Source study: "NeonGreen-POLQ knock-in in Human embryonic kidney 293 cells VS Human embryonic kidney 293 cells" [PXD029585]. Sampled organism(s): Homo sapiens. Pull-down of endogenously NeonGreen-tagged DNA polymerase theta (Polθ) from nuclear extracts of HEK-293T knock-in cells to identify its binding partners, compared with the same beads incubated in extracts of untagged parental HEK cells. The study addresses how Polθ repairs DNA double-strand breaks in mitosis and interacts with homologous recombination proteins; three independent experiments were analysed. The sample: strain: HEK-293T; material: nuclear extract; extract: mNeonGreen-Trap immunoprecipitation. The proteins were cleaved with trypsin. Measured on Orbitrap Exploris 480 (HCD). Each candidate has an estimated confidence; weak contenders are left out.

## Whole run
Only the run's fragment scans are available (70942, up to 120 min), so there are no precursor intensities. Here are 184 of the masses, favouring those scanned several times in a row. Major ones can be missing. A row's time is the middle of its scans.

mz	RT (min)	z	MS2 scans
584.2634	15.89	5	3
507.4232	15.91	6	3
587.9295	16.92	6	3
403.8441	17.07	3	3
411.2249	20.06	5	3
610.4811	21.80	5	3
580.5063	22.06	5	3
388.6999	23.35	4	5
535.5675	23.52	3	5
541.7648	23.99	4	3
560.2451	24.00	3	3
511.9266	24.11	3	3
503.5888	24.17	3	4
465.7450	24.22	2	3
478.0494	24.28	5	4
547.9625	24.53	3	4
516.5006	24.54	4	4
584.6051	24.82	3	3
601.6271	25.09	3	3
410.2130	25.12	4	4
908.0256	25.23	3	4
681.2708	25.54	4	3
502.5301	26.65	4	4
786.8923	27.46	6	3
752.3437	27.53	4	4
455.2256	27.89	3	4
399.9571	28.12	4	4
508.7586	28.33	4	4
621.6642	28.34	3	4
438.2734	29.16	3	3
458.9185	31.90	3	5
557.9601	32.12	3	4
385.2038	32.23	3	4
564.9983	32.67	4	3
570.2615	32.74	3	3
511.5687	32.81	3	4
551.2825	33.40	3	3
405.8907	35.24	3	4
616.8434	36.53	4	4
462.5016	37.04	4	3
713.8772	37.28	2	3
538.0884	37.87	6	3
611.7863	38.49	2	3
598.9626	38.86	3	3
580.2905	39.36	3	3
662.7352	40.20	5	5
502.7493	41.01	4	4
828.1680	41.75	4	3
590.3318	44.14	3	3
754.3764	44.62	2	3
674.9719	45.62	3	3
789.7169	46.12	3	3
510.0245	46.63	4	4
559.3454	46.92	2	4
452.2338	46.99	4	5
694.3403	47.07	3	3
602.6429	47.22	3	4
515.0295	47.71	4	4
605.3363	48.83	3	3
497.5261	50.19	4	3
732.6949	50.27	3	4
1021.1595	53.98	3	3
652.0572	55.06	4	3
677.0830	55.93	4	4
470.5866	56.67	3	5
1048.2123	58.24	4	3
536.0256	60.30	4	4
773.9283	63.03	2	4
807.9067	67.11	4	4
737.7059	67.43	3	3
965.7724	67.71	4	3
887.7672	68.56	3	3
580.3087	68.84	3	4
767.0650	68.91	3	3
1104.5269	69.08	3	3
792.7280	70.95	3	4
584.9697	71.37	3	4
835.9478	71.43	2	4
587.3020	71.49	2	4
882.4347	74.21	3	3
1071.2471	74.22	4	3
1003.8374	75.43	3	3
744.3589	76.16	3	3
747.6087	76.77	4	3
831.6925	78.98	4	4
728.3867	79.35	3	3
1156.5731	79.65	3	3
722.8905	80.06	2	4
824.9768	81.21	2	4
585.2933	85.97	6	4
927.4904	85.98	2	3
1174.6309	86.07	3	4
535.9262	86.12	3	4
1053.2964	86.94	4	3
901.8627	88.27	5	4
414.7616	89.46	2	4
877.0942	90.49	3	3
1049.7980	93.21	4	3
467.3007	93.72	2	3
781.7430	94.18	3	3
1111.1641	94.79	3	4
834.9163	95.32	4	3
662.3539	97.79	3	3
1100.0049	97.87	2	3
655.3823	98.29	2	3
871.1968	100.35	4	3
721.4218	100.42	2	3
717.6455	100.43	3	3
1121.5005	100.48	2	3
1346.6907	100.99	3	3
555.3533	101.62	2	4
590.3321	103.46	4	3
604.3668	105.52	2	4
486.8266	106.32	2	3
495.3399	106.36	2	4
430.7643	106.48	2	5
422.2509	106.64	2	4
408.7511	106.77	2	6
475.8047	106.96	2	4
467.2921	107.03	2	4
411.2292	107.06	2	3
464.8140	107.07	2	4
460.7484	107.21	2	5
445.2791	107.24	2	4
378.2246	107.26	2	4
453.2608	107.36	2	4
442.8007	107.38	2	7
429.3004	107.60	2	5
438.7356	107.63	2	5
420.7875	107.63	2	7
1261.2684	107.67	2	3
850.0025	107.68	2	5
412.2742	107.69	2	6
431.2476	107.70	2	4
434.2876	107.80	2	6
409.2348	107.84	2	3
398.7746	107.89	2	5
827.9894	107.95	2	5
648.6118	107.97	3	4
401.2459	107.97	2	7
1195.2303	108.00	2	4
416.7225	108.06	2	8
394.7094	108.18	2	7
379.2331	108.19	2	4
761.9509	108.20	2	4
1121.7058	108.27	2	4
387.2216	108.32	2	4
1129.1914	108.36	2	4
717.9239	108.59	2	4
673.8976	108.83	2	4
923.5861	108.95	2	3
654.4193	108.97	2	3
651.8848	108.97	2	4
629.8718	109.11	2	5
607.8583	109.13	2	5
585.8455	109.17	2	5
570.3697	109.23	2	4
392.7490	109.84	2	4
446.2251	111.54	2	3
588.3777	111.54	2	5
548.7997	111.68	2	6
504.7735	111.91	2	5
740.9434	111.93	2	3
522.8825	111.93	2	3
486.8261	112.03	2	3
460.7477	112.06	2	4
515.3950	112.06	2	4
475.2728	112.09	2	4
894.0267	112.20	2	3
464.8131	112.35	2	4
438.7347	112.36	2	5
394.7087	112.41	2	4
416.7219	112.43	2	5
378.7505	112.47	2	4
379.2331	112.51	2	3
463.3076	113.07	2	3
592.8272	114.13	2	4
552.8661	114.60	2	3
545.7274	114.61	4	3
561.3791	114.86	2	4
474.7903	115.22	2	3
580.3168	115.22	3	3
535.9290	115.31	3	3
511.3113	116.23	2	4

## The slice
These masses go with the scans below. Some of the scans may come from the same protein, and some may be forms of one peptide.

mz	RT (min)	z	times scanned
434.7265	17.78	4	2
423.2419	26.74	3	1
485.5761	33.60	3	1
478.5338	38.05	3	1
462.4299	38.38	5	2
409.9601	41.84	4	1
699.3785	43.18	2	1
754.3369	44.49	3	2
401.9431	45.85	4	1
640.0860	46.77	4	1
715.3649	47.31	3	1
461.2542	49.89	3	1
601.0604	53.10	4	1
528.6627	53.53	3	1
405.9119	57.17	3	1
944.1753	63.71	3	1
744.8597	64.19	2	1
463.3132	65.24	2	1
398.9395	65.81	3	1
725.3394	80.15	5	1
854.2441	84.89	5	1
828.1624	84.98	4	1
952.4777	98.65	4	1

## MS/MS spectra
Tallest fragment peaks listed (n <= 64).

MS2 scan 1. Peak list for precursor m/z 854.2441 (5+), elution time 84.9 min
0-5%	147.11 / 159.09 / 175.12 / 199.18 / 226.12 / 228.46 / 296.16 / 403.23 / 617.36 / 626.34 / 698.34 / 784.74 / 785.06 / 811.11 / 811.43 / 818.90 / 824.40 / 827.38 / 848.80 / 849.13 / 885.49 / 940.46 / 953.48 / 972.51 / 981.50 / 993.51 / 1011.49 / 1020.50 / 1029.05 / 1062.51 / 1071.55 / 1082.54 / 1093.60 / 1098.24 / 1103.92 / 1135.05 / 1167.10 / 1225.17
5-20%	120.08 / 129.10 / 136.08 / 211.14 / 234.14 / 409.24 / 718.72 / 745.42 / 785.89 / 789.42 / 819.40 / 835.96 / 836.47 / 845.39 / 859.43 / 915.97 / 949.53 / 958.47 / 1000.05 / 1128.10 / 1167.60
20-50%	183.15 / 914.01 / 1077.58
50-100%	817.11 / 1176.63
Candidate: LKEEEESLPGFVNLHSTETQTAGVIDRWELLQAQALSK
P(correct): 0.90
Protein: Nesprin-1 (SYNE1, Q8NF91)
Assigned peaks:
- y1, 147.11
- y2, 234.14
- y6, 617.36
- y7, 745.42
- y14(2+), 835.96
- y15(2+), 885.49
- y16(2+), 914.01
- y17(2+), 949.53
- y18(2+), 1000.05
- y23(3+), 849.13
- y29(3+), 1071.55
- y30(3+), 1103.92
- b7, 845.39
- b8, 958.47
- b18(2+), 1020.50
- b20(2+), 1135.05
- y1-H2O, 129.10
- b7-H2O, 827.38
- b8-H2O, 940.46
- b18-H2O(2+), 1011.49
- b19-NH3(2+), 1062.51
- imm(F), 120.08
- imm(W), 159.09
- y14(2+) iso1, 836.47

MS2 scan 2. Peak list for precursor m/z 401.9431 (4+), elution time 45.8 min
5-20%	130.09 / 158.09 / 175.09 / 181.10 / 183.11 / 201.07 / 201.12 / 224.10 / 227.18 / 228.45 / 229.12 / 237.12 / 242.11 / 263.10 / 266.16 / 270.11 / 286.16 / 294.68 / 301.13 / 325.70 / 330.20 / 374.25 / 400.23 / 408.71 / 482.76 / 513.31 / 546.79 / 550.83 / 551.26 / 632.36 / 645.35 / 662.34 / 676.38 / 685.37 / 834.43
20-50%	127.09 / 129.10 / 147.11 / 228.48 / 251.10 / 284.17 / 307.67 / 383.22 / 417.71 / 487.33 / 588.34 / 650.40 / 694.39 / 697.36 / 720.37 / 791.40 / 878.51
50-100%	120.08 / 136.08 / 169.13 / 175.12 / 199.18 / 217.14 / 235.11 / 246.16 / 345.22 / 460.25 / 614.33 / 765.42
Candidate: LMDFTYHANIDHK
P(correct): 0.90
Protein: Zinc finger CCCH domain-containing protein 7A (ZC3H7A, Q8IWR0)
Assigned peaks:
- y1, 147.11
- y2, 284.17
- y6, 697.36
- y7, 834.43
- y7(2+), 417.71
- y1-H2O, 129.10
- y1-NH3, 130.09
- y2-H2O, 266.16
- y7-H2O(2+), 408.71
- a2, 217.14
- imm(F), 120.08
- imm(Y), 136.08

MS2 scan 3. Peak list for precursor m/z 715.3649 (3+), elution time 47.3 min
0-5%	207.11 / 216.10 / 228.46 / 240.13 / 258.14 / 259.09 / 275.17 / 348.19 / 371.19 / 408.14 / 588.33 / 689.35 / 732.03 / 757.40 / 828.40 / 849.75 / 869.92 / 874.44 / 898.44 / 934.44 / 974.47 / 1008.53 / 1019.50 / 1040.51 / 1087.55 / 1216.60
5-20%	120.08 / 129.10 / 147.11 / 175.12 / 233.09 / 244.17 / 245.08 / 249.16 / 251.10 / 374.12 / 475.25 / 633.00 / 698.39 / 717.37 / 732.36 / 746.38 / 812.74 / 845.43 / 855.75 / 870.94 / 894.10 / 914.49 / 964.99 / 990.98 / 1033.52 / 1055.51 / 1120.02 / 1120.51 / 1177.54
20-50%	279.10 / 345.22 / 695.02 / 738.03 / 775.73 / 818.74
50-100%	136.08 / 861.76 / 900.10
Candidate: QSSLQQQKELEQELAEQK
P(correct): 0.90
Protein: Nesprin-1 (SYNE1, Q8NF91)
Assigned peaks:
- y1, 147.11
- y2, 275.17
- y4, 475.25
- y5, 588.33
- y6, 717.37
- y7, 845.43
- y8, 974.47
- y9, 1087.55
- y10, 1216.60
- y16(2+), 964.99
- y17(2+), 1008.53
- b2, 216.10
- b15(2+), 870.94
- y1-H2O, 129.10
- y2-NH3, 258.14
- y7-NH3, 828.40
- b9-NH3, 1040.51
- b17-NH3(2+), 990.98

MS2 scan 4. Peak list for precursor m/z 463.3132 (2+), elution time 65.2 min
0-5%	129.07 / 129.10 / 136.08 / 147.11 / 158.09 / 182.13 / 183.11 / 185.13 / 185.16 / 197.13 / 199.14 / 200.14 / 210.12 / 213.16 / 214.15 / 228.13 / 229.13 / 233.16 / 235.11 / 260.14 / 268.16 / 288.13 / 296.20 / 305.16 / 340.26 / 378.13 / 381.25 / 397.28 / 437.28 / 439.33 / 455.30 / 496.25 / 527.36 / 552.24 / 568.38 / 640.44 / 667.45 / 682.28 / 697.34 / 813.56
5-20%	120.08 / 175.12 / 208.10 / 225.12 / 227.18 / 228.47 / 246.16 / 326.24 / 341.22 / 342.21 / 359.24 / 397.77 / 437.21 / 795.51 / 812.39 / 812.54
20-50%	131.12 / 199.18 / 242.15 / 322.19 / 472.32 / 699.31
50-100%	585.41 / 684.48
Candidate: LQVLLLAR
P(correct): 0.99
Protein: Peroxisomal membrane protein 11B (PEX11B, O96011)
Assigned peaks:
- y1, 175.12
- y2, 246.16
- y3, 359.24
- y4, 472.32
- y5, 585.41
- y6, 684.48
- y7, 812.54
- b2, 242.15
- b3, 341.22
- y1-NH3, 158.09
- y2-NH3, 229.13
- y3-NH3, 342.21
- y4-NH3, 455.30
- y5-NH3, 568.38
- y6-NH3, 667.45
- y7-NH3, 795.51
- b2-NH3, 225.12
- b4-NH3, 437.28
- a2, 214.15
- int LA, 185.13
- int VL-CO, 185.16
- int LL-CO, 199.18
- int QV-CO, 200.14
- int VL, 213.16
- int LL, 227.18
- int QV, 228.13
- int VLL, 326.24
- int LLL, 340.26
- int VLLL, 439.33

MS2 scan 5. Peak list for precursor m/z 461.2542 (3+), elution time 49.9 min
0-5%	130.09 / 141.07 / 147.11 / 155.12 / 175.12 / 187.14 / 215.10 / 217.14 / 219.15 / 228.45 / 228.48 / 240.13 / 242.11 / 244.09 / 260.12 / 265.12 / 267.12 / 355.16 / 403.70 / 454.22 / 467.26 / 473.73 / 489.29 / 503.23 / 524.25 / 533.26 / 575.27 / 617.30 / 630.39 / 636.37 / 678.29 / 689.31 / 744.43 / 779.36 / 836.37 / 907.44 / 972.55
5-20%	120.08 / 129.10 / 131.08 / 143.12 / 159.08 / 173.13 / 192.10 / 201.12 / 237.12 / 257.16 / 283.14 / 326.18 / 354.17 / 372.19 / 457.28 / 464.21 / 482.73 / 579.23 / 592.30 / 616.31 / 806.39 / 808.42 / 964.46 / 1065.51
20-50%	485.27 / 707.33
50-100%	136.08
Candidate: YFVDINIQNKK
P(correct): 0.90
Protein: Syntabulin (SYBU, Q9NX95) (or a close relative)
Assigned peaks:
- y1, 147.11
- y5, 630.39
- y6, 744.43
- y8, 972.55
- y1-H2O, 129.10
- y1-NH3, 130.09
- a2, 283.14
- imm(F), 120.08
- imm(Y), 136.08
Probable second peptide in the scan: KGADIMYTGTVDCWRK (4+), giving b3 257.16, b4 372.19, b5 485.27, y3 489.29, y4 592.30, b6 616.31, y5 707.33, y7 907.44, y8 964.46

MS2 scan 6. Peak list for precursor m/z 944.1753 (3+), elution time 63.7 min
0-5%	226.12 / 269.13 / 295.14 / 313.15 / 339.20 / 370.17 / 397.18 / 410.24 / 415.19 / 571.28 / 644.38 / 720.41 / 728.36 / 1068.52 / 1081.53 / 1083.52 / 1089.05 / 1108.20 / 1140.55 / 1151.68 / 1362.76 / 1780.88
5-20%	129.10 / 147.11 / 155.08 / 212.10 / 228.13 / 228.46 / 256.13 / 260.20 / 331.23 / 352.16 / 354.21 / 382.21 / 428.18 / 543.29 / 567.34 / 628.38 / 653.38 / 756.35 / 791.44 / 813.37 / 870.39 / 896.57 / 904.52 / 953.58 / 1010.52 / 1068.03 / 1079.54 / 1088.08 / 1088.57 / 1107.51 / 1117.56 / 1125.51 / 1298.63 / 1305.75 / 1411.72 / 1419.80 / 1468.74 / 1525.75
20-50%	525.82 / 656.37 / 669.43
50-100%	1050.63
Candidate: LKGSGGGVPGGSETGGLGGPGTPGGGLPQLALK
P(correct): 0.90
Protein: Peroxisomal membrane protein 11B (PEX11B, O96011)
Assigned peaks:
- y1, 147.11
- y2, 260.20
- y3, 331.23
- y6, 669.43
- y10, 953.58
- y11, 1050.63
- y11(2+), 525.82
- y12, 1151.68
- y14, 1305.75
- y14(2+), 653.38
- y15, 1362.76
- y16, 1419.80
- y25(2+), 1088.08
- b8, 656.37
- b16, 1298.63
- b17, 1411.72
- b18, 1468.74
- b19, 1525.75
- b22, 1780.88
- b27(2+), 1081.53
- y1-H2O, 129.10
- y12-H2O(2+), 567.34
- y14-H2O(2+), 644.38
- a8, 628.38
- int PG, 155.08
- int PGG, 212.10
- int PQ, 226.12
- int GGL, 228.13
- int PGT, 256.13
- int GGPG, 269.13
- int GPGT, 313.15
- int LPQ, 339.20
- int PGGGL, 382.21
- int PQLA, 410.24
- int PGGSE, 428.18

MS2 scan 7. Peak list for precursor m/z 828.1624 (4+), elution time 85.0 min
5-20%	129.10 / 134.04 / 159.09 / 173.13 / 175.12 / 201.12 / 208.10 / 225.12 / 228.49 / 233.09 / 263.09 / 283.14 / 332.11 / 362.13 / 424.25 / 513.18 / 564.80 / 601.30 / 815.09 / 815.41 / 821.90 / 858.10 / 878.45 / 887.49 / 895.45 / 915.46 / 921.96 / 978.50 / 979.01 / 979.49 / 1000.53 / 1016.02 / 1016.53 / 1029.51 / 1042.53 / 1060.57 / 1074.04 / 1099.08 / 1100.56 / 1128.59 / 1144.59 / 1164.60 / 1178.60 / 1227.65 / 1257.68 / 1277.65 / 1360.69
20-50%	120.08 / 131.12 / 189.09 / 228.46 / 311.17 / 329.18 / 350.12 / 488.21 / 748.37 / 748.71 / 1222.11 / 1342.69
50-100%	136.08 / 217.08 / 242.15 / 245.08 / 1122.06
Candidate: IQSLPDLSRLPNVTGSHMHLPFAGDIYSED
P(correct): 0.90
Protein: Regulation of nuclear pre-mRNA domain-containing protein 1A (RPRD1A, Q96P16)
Assigned peaks:
- y1, 134.04
- y2, 263.09
- y3, 350.12
- y4, 513.18
- b2, 242.15
- b3, 329.18
- b19(2+), 1042.53
- b20(2+), 1099.08
- b25(2+), 1342.69
- b25(3+), 895.45
- b28(3+), 1016.53
- y2-H2O, 245.08
- y3-H2O, 332.11
- b2-NH3, 225.12
- b3-H2O, 311.17
- b4-H2O, 424.25
- int SL-CO, 173.13
- int SE-CO, 189.09
- int SL, 201.12
- int SE, 217.08
- int PFAGD, 488.21
- int PFAGDI, 601.30
- imm(F), 120.08
- imm(Y), 136.08

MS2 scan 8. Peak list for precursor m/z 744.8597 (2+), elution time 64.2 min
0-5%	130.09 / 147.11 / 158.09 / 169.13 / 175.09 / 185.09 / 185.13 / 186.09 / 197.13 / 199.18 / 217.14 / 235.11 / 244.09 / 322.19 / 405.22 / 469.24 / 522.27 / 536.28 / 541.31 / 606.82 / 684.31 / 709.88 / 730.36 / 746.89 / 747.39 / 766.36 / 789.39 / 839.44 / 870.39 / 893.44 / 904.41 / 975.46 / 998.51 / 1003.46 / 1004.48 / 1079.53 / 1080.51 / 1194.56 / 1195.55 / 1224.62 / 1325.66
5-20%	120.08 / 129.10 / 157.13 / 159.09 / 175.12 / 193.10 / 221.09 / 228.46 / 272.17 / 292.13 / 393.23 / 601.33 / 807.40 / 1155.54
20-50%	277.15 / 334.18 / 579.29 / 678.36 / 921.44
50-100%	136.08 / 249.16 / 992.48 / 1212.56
Candidate: YLGYANEVGEAFR
P(correct): 0.99
Protein: Mitochondrial fission process protein 1 (MTFP1, Q9UDX5)
Assigned peaks:
- y1, 175.12
- y2, 322.19
- y3, 393.23
- y5, 579.29
- y6, 678.36
- y7, 807.40
- y8, 921.44
- y9, 992.48
- y10, 1155.54
- y11, 1212.56
- y12, 1325.66
- b2, 277.15
- b3, 334.18
- y1-NH3, 158.09
- y7-H2O, 789.39
- y8-NH3, 904.41
- y9-NH3, 975.46
- y11-H2O, 1194.56
- y11-NH3, 1195.55
- a2, 249.16
- int AN, 186.09
- int GY-CO, 193.10
- int GY, 221.09
- int YA, 235.11
- int NE, 244.09
- int GYA, 292.13
- imm(F), 120.08
- imm(Y), 136.08

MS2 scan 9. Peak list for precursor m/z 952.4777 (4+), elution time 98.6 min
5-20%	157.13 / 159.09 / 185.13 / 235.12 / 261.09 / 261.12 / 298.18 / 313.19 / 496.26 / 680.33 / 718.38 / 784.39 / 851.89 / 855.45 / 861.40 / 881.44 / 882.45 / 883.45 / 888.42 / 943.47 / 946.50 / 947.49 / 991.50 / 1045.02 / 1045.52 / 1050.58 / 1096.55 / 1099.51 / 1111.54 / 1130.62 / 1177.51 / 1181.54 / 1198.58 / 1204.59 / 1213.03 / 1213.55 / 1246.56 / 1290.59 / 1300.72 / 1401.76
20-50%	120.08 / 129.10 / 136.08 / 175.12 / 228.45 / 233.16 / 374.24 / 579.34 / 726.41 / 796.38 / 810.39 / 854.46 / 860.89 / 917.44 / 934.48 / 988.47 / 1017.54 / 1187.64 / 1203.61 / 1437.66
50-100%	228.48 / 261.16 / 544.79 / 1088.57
Candidate: LFLFGEEPSKLDQDVLAALECADVDPHQFPAVHR
P(correct): 0.90
Protein: Ankyrin repeat and LEM domain-containing protein 2 (ANKLE2, Q86XL3)
Assigned peaks:
- y1, 175.12
- y5, 579.34
- y6, 726.41
- y7, 854.46
- y8, 991.50
- y8(2+), 496.26
- y9, 1088.57
- y9(2+), 544.79
- y10, 1203.61
- y14(2+), 796.38
- y15(2+), 860.89
- y16(2+), 917.44
- y18(2+), 988.47
- y19(2+), 1045.02
- b2, 261.16
- b3, 374.24
- b14(2+), 810.39
- y15-H2O(2+), 851.89
- b12-NH3(2+), 680.33
- b17-NH3(2+), 943.47
- a2, 233.16
- int LA-CO, 157.13
- int LA, 185.13
- int PH, 235.12
- int PSK, 313.19
- imm(F), 120.08
- y19(2+) iso1, 1045.52

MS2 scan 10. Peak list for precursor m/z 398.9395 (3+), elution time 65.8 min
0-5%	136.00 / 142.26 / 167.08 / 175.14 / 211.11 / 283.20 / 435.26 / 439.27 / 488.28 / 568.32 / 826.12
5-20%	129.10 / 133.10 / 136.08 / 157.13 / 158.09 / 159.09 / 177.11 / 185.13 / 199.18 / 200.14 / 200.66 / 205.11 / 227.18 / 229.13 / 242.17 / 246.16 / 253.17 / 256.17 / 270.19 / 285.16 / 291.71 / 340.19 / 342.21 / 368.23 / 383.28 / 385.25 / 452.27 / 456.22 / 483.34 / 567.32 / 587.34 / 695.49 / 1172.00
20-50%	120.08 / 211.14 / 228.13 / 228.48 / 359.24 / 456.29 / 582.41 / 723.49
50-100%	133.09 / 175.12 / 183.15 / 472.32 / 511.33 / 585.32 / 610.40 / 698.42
Against scan 4, the neutral mass is about 269.18 Da heavier. Recurring here: scan 4's y1, y2, y3 and y4. Shifted by that mass: that scan's b2 to 511.33 (b4 here), b3 to 610.40 (b5 here).
Candidate: LRLQVLLLAR
P(correct): 0.99
Protein: Peroxisomal membrane protein 11B (PEX11B, O96011)
Assigned peaks:
- y1, 175.12
- y2, 246.16
- y3, 359.24
- y4, 472.32
- b2, 270.19
- b3, 383.28
- b4, 511.33
- b4(2+), 256.17
- b5, 610.40
- b6, 723.49
- y1-NH3, 158.09
- y2-NH3, 229.13
- y3-NH3, 342.21
- b2-NH3, 253.17
- a4, 483.34
- a5, 582.41
- a6, 695.49

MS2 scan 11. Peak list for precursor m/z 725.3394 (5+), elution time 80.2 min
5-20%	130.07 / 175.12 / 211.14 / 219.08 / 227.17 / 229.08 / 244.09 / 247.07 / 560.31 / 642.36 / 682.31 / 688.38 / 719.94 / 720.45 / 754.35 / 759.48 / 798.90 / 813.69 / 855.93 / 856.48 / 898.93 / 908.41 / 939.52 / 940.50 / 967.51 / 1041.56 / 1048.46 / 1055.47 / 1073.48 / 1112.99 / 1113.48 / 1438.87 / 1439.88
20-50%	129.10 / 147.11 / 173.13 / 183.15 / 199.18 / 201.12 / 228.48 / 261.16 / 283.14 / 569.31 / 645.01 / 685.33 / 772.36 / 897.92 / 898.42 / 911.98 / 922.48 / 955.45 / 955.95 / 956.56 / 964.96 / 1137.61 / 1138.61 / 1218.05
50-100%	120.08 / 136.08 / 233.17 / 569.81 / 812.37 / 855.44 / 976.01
Candidate: SGRDTPASVDSIPLEWDHDYDLSRDLESAMSR at M+2
P(correct): 0.90
Protein: Nesprin-1 (SYNE1, Q8NF91)
Assigned peaks:
- y1, 175.12
- y8, 908.41
- y15(2+), 897.92
- y17(2+), 1048.46
- y18(2+), 1112.99
- y20(2+), 1218.05
- y20(3+), 812.37
- b7, 685.33
- b8, 772.36
- b11, 1073.48
- b8-H2O, 754.35
- b11-H2O, 1055.47
- imm(Y), 136.08
- y15(2+) iso1, 898.42

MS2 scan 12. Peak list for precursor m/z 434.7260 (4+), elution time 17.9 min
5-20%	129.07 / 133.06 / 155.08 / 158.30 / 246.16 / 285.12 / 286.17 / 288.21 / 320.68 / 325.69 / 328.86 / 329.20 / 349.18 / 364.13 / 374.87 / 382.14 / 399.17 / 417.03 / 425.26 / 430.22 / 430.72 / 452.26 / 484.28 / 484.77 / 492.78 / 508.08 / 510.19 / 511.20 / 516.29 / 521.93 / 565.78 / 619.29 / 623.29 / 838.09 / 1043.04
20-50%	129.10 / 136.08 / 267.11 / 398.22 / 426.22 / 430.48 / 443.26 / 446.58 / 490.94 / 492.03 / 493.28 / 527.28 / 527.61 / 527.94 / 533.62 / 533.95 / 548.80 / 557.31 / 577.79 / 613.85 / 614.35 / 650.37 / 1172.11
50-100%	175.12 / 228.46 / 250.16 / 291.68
Candidate: HEDQLEVTREPARR
P(correct): 0.99
Protein: Ankyrin repeat and LEM domain-containing protein 2 (ANKLE2, Q86XL3)
Assigned peaks:
- y1, 175.12
- y4(2+), 250.16
- y7(2+), 443.26
- y8(2+), 492.78
- y8(3+), 328.86
- y9(2+), 557.31
- y10(2+), 613.85
- y11(3+), 452.26
- y13(3+), 533.62
- b2, 267.11
- b3, 382.14
- b4, 510.19
- b10(2+), 619.29
- y8-NH3(2+), 484.28
- y9-NH3(2+), 548.80
- b3-H2O, 364.13
- prec-H2O(4+), 430.22
- prec-NH3(4+), 430.48
- y8(3+) iso1, 329.20
- y8(2+) iso1, 493.28
- y13(3+) iso1, 533.95
- y10(2+) iso1, 614.35

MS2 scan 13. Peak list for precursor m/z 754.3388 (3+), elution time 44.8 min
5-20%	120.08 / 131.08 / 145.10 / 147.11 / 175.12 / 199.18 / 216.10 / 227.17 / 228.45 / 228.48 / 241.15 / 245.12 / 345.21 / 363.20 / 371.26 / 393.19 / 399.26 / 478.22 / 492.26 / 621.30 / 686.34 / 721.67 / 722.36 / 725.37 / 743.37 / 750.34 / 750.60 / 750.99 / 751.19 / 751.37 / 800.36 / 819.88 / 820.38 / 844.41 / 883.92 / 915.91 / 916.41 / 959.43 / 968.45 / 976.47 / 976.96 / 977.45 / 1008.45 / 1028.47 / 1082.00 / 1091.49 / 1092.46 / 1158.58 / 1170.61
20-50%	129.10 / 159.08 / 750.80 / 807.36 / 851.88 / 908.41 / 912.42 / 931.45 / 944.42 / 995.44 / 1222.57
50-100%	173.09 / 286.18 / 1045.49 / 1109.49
Candidate: TGSQGQCTQVRVEFM(+15.99)DDTSR
P(correct): 0.90
Protein: Small ribosomal subunit protein eS28 (RPS28, P62857)
Assigned peaks:
- y1, 175.12
- y3, 363.20
- y4, 478.22
- y14(2+), 851.88
- y15(2+), 915.91
- y16(2+), 944.42
- y17(2+), 1008.45
- b2, 159.08
- y2-NH3, 245.12
- y14-CH4SO(2+), 819.88
- y16-CH4SO(2+), 912.42
- a2, 131.08
- imm(F), 120.08
- y14-CH4SO(2+) iso1, 820.38
- y15(2+) iso1, 916.41
Probable second peptide in the scan: TALINSTGEEVAM(+15.99)R (2+), giving b2 173.09, b3 286.18, y3 393.19, b4 399.26, y4 492.26, y5 621.30, y7 807.36, y8 908.41, y9 995.44, y10 1109.49, y11 1222.57

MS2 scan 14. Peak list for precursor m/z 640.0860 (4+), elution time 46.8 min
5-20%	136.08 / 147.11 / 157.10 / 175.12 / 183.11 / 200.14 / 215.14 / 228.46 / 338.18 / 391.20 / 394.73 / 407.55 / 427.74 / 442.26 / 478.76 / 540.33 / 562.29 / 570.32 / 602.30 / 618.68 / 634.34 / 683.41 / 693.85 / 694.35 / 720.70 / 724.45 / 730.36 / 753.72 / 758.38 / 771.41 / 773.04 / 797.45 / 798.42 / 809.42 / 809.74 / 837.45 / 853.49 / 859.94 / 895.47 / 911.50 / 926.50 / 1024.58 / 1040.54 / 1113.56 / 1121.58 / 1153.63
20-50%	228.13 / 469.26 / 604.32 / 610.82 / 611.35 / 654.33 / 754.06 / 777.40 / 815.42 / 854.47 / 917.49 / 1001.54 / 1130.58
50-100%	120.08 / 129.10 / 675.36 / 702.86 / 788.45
Candidate: INAVERDLLEPSPADQLGNGHRR
P(correct): 0.99
Protein: Ankyrin repeat and LEM domain-containing protein 2 (ANKLE2, Q86XL3)
Assigned peaks:
- y1, 175.12
- y8(2+), 469.26
- y10(2+), 562.29
- y11(2+), 610.82
- y11(3+), 407.55
- y12(2+), 654.33
- y13(2+), 702.86
- y19(3+), 720.70
- y20(3+), 753.72
- y21(3+), 777.40
- y22(3+), 815.42
- b2, 228.13
- b8, 911.50
- b9, 1024.58
- b10, 1153.63
- y11-NH3(2+), 602.30
- y13-H2O(2+), 693.85
- y13-NH3(2+), 694.35
- y14-H2O(2+), 758.38
- a2, 200.14
- y20(3+) iso1, 754.06
Probable second peptide in the scan: KALEQLNGFELAGRPM(+15.99)K (3+), giving y1 147.11, y3 391.20, b5 570.32, y5 604.32, y6 675.36, b6 683.41, y7 788.45, b7 797.45, b8 854.47, y8 917.49, b9 1001.54, b10 1130.58

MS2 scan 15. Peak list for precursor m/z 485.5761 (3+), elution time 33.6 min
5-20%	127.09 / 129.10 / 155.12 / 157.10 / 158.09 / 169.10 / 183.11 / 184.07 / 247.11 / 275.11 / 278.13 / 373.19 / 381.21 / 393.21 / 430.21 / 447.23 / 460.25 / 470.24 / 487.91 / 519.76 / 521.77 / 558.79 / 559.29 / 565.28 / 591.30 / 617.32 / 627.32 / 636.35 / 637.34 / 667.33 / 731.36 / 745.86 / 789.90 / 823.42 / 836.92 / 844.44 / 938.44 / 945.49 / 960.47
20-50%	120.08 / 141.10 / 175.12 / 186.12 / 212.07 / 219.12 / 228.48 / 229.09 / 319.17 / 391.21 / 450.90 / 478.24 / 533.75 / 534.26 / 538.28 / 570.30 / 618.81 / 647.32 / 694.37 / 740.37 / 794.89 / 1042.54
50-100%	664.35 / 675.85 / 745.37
Candidate: NNSPPTVGAFGHTR
P(correct): 0.99
Protein: Ankyrin repeat and LEM domain-containing protein 2 (ANKLE2, Q86XL3)
Assigned peaks:
- y1, 175.12
- y4, 470.24
- y5, 617.32
- y7, 745.37
- y7(2+), 373.19
- y8, 844.44
- y9, 945.49
- y10, 1042.54
- y10(2+), 521.77
- y11(2+), 570.30
- b2, 229.09
- y1-NH3, 158.09
- b2-NH3, 212.07
- imm(F), 120.08

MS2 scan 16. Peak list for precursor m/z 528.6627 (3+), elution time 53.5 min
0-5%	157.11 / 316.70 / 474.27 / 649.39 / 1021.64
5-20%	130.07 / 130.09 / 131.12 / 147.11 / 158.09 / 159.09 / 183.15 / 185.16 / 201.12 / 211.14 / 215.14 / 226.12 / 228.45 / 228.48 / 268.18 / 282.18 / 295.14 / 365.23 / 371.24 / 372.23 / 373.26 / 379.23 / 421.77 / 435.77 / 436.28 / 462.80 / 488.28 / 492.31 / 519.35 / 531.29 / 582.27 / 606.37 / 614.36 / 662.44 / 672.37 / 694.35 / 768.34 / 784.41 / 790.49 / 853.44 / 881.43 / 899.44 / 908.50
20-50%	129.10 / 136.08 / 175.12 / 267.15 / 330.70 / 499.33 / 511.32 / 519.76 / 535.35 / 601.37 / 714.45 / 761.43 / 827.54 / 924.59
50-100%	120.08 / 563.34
Candidate: VLRGHPPLLLDVVR
P(correct): 0.99
Protein: Peroxisomal membrane protein 11B (PEX11B, O96011)
Assigned peaks:
- y1, 175.12
- y3, 373.26
- y4, 488.28
- y5, 601.37
- y6, 714.45
- y7, 827.54
- y8, 924.59
- y8(2+), 462.80
- y9, 1021.64
- y9(2+), 511.32
- b5, 563.34
- b5(2+), 282.18
- b6(2+), 330.70
- b7(2+), 379.23
- b8(2+), 435.77
- b9(2+), 492.31
- b11(2+), 606.37
- y1-H2O, 157.11
- y1-NH3, 158.09
- a2, 185.16
- a5, 535.35
- int PL-CO, 183.15
- int PL, 211.14
- int PPLLLD, 649.39
Probable second peptide in the scan: RDFYWLR (2+), giving b4 582.27, b5 768.34, y5 784.41, b6 881.43, y6 899.44

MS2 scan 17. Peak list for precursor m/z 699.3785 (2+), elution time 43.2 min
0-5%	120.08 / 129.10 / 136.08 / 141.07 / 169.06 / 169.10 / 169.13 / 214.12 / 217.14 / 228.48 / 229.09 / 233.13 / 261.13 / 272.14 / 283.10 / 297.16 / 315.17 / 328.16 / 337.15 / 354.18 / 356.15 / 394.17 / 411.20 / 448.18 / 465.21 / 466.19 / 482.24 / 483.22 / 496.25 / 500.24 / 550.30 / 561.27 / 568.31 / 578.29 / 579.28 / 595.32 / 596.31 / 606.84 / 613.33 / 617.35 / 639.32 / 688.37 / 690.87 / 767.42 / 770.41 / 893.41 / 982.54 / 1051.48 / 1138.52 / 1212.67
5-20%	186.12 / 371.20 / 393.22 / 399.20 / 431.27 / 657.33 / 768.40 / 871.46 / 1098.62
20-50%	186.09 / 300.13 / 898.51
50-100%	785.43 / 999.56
Candidate: NGQVIEPDKNRK
P(correct): 0.60
Protein: Zinc finger CCCH domain-containing protein 7A (ZC3H7A, Q8IWR0), if the peptide is right
Assigned peaks:
- y8, 999.56
- y9, 1098.62
- b3, 300.13
- b4, 399.20
- y1-H2O, 129.10
- y8-NH3, 982.54
- b3-NH3, 283.10
- a3, 272.14
- a4, 371.20
- prec-NH3(2+), 690.87

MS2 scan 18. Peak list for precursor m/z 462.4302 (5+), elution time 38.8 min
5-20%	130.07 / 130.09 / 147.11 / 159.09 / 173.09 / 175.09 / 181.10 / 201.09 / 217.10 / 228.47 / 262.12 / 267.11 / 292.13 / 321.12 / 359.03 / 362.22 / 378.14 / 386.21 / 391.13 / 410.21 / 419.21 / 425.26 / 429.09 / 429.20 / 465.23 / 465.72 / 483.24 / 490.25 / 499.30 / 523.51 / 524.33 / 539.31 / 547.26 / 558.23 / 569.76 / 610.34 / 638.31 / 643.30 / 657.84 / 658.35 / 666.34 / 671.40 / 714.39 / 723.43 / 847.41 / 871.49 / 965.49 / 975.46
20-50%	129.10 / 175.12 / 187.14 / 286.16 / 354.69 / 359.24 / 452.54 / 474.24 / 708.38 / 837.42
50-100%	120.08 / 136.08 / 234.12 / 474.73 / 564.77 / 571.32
Candidate: FAHGNAELHEWEERRDALK
P(correct): 0.60
Protein: Zinc finger CCCH domain-containing protein 7A (ZC3H7A, Q8IWR0), if the peptide is right
Assigned peaks:
- y1, 147.11
- y10(2+), 666.34
- y11(3+), 490.25
- y1-H2O, 129.10
- y1-NH3, 130.09
- y13-NH3(2+), 847.41
- imm(F), 120.08
- imm(W), 159.09

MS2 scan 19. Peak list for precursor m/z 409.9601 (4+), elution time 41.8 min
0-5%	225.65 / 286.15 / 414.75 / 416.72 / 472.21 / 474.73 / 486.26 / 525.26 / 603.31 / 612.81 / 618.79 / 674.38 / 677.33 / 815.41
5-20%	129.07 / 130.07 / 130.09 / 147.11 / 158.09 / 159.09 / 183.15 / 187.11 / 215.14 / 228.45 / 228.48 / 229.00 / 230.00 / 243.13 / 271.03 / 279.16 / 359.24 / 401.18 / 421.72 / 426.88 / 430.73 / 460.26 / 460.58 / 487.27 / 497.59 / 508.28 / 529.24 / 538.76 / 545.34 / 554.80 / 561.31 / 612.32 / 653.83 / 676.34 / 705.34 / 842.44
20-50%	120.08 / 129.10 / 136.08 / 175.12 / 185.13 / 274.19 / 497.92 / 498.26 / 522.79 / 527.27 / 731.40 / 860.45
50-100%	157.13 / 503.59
Candidate: GAERDLYRDTWVR
P(correct): 0.99
Protein: Mitochondrial fission process protein 1 (MTFP1, Q9UDX5)
Assigned peaks:
- y1, 175.12
- y2, 274.19
- y3, 460.26
- y4, 561.31
- y5, 676.34
- y6(2+), 416.72
- y7(2+), 498.26
- y8(2+), 554.80
- y9(2+), 612.32
- y10(3+), 460.58
- y11(3+), 503.59
- y12(3+), 527.27
- b2, 129.07
- b5, 529.24
- b9(2+), 538.76
- y1-NH3, 158.09
- y6-NH3, 815.41
- y9-H2O(2+), 603.31
- int ERD, 401.18
- int AERD, 472.21
- imm(Y), 136.08
- imm(W), 159.09

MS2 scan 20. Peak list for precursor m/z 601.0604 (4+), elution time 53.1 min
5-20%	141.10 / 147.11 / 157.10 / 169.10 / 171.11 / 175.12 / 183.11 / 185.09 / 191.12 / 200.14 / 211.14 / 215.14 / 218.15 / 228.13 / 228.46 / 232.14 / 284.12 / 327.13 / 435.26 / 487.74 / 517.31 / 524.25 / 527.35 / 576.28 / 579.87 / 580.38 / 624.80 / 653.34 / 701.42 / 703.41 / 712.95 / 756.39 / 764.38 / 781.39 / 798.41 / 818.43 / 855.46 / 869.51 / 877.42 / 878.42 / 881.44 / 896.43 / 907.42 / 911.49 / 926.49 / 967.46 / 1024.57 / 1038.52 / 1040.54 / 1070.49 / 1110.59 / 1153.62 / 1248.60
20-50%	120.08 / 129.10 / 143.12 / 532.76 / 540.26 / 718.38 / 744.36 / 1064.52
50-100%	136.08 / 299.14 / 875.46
Relative to scan 14, this peptide measures about 156.10 Da lighter. Shared peaks include scan 14's b2, b8, b9, b10 and y1. Moved by the same mass, divided by the ion's charge: that scan's y11(2+) to 532.76 (y10(2+) here), y12(2+) to 576.28 (y11(2+) here), y13(2+) to 624.80 (y12(2+) here).
Candidate: INAVERDLLEPSPADQLGNGHR
P(correct): 0.99
Protein: Ankyrin repeat and LEM domain-containing protein 2 (ANKLE2, Q86XL3)
Assigned peaks:
- y1, 175.12
- y5, 540.26
- y6, 653.34
- y7, 781.39
- y8, 896.43
- y9, 967.46
- y10, 1064.52
- y10(2+), 532.76
- y11(2+), 576.28
- y12, 1248.60
- y12(2+), 624.80
- b2, 228.13
- b7, 798.41
- b8, 911.49
- b9, 1024.57
- b10, 1153.62
- y7-NH3, 764.38
- y8-H2O, 878.42
- y10-NH3(2+), 524.25
- a2, 200.14
- int PAD, 284.12

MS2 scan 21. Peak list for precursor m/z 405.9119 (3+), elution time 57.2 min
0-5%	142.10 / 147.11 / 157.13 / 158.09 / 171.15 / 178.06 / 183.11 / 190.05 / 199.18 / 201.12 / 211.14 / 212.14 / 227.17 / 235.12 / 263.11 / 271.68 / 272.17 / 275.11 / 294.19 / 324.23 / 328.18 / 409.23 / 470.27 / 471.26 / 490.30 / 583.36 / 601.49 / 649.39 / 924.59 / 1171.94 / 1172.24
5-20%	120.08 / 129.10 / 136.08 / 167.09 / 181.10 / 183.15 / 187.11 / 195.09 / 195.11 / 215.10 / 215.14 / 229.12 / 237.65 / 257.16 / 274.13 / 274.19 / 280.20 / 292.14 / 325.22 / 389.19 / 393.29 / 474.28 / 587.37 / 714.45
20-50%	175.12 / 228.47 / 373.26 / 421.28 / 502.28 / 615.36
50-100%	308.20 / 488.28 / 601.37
Compared with scan 16, this peptide measures about 368.25 Da lighter. Shared peaks include scan 16's y1, y3, y4, y5, y6 and y8. Moved by the same mass: that scan's b5 to 195.09 (b2 here).
Candidate: GHPPLLLDVVR
P(correct): 0.99
Protein: Peroxisomal membrane protein 11B (PEX11B, O96011)
Assigned peaks:
- y1, 175.12
- y2, 274.19
- y3, 373.26
- y4, 488.28
- y5, 601.37
- y6, 714.45
- y8, 924.59
- b2, 195.09
- b3, 292.14
- b4, 389.19
- b5, 502.28
- b6, 615.36
- y1-NH3, 158.09
- y2-NH3, 257.16
- y4-H2O, 470.27
- y4-NH3, 471.26
- y5-H2O, 583.36
- b3-H2O, 274.13
- a2, 167.09
- a5, 474.28
- a6, 587.37
- int PL-CO, 183.15
- int DV-CO, 187.11
- int PP, 195.11
- int LL-CO, 199.18
- int LD-CO, 201.12
- int PL, 211.14
- int DV, 215.10
- int LL, 227.17
- int LD, 229.12
- int PPL, 308.20
- int PLL, 324.23
- int LDV, 328.18
- int PPLL, 421.28
- int PPLLLD, 649.39

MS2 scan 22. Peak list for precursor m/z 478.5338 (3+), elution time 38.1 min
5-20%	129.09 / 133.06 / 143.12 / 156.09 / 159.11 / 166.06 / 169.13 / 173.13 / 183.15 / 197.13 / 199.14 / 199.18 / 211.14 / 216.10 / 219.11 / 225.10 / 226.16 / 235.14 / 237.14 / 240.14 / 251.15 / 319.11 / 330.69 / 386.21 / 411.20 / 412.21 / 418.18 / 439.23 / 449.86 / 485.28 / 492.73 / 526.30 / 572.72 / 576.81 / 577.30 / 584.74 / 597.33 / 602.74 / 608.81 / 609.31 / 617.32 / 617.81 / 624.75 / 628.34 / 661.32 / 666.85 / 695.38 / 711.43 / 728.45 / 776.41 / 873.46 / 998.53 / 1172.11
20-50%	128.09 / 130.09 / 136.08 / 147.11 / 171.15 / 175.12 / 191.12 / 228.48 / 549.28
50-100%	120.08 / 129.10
Candidate: no reliable match

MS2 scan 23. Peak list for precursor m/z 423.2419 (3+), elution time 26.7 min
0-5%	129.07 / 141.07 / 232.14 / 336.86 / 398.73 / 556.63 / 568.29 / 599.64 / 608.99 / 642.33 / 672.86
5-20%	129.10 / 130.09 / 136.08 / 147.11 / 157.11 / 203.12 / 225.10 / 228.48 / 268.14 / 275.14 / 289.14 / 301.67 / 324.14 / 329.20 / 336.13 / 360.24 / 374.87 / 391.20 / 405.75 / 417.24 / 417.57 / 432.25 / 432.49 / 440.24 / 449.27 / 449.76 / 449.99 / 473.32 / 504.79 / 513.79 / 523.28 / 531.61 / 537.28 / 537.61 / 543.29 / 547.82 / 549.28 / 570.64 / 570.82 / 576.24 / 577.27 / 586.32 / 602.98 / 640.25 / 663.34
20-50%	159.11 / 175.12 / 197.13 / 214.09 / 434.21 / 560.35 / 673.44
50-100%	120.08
Candidate: QLESHLSLGRK
P(correct): 0.99
Protein: Peroxisomal membrane protein 11B (PEX11B, O96011)
Assigned peaks:
- y1, 147.11
- y3, 360.24
- y4, 473.32
- y5, 560.35
- y6, 673.44
- y7(2+), 405.75
- y8(2+), 449.27
- y9(2+), 513.79
- y1-H2O, 129.10
- y1-NH3, 130.09
- y9-H2O(2+), 504.79
- b5-H2O, 577.27
- b5-H2O(2+), 289.14
- prec-H2O(3+), 417.24
- prec-NH3(3+), 417.57

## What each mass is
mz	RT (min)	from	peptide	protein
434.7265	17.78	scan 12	HEDQLEVTREPARR	ANKLE2
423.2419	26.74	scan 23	QLESHLSLGRK	PEX11B
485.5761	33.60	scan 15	NNSPPTVGAFGHTR	ANKLE2
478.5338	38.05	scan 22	unassigned	-
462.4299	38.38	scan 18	FAHGNAELHEWEERRDALK (uncertain)	ZC3H7A, if the peptide is right
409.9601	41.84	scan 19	GAERDLYRDTWVR	MTFP1
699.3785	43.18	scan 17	NGQVIEPDKNRK (uncertain)	ZC3H7A, if the peptide is right
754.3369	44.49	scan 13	TGSQGQCTQVRVEFM(+15.99)DDTSR	RPS28
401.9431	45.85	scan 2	LMDFTYHANIDHK	ZC3H7A
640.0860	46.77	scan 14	INAVERDLLEPSPADQLGNGHRR	ANKLE2
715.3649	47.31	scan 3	QSSLQQQKELEQELAEQK	SYNE1
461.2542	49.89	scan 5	YFVDINIQNKK	SYBU (or a close relative)
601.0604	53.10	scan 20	INAVERDLLEPSPADQLGNGHR	ANKLE2
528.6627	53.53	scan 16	VLRGHPPLLLDVVR	PEX11B
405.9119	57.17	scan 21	GHPPLLLDVVR	PEX11B
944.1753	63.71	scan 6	LKGSGGGVPGGSETGGLGGPGTPGGGLPQLALK	PEX11B
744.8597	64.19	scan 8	YLGYANEVGEAFR	MTFP1
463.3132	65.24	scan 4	LQVLLLAR	PEX11B
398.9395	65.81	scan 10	LRLQVLLLAR	PEX11B
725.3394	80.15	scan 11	SGRDTPASVDSIPLEWDHDYDLSRDLESAMSR at M+2	SYNE1
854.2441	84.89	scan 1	LKEEEESLPGFVNLHSTETQTAGVIDRWELLQAQALSK	SYNE1
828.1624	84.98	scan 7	IQSLPDLSRLPNVTGSHMHLPFAGDIYSED	RPRD1A
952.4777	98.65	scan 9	LFLFGEEPSKLDQDVLAALECADVDPHQFPAVHR	ANKLE2

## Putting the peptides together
- Scans 1, 3 and 11: 3 peptides of Nesprin-1 (SYNE1, Q8NF91). These scans cover residues 6228-6245, 8270-8301 and 8394-8431 of its 8797 residues.
- Scans 4, 6, 10, 16, 21 and 23: 6 peptides of Peroxisomal membrane protein 11B (PEX11B, O96011). These scans cover residues 47-57 and 157-213 of its 259 residues.
- Scans 8 and 19: 2 peptides of Mitochondrial fission process protein 1 (MTFP1, Q9UDX5). These scans cover residues 8-33 of its 166 residues.
- Scans 9, 12, 14, 15 and 20: 5 peptides of Ankyrin repeat and LEM domain-containing protein 2 (ANKLE2, Q86XL3). These scans cover residues 660-673, 767-789 and 810-857 of its 938 residues.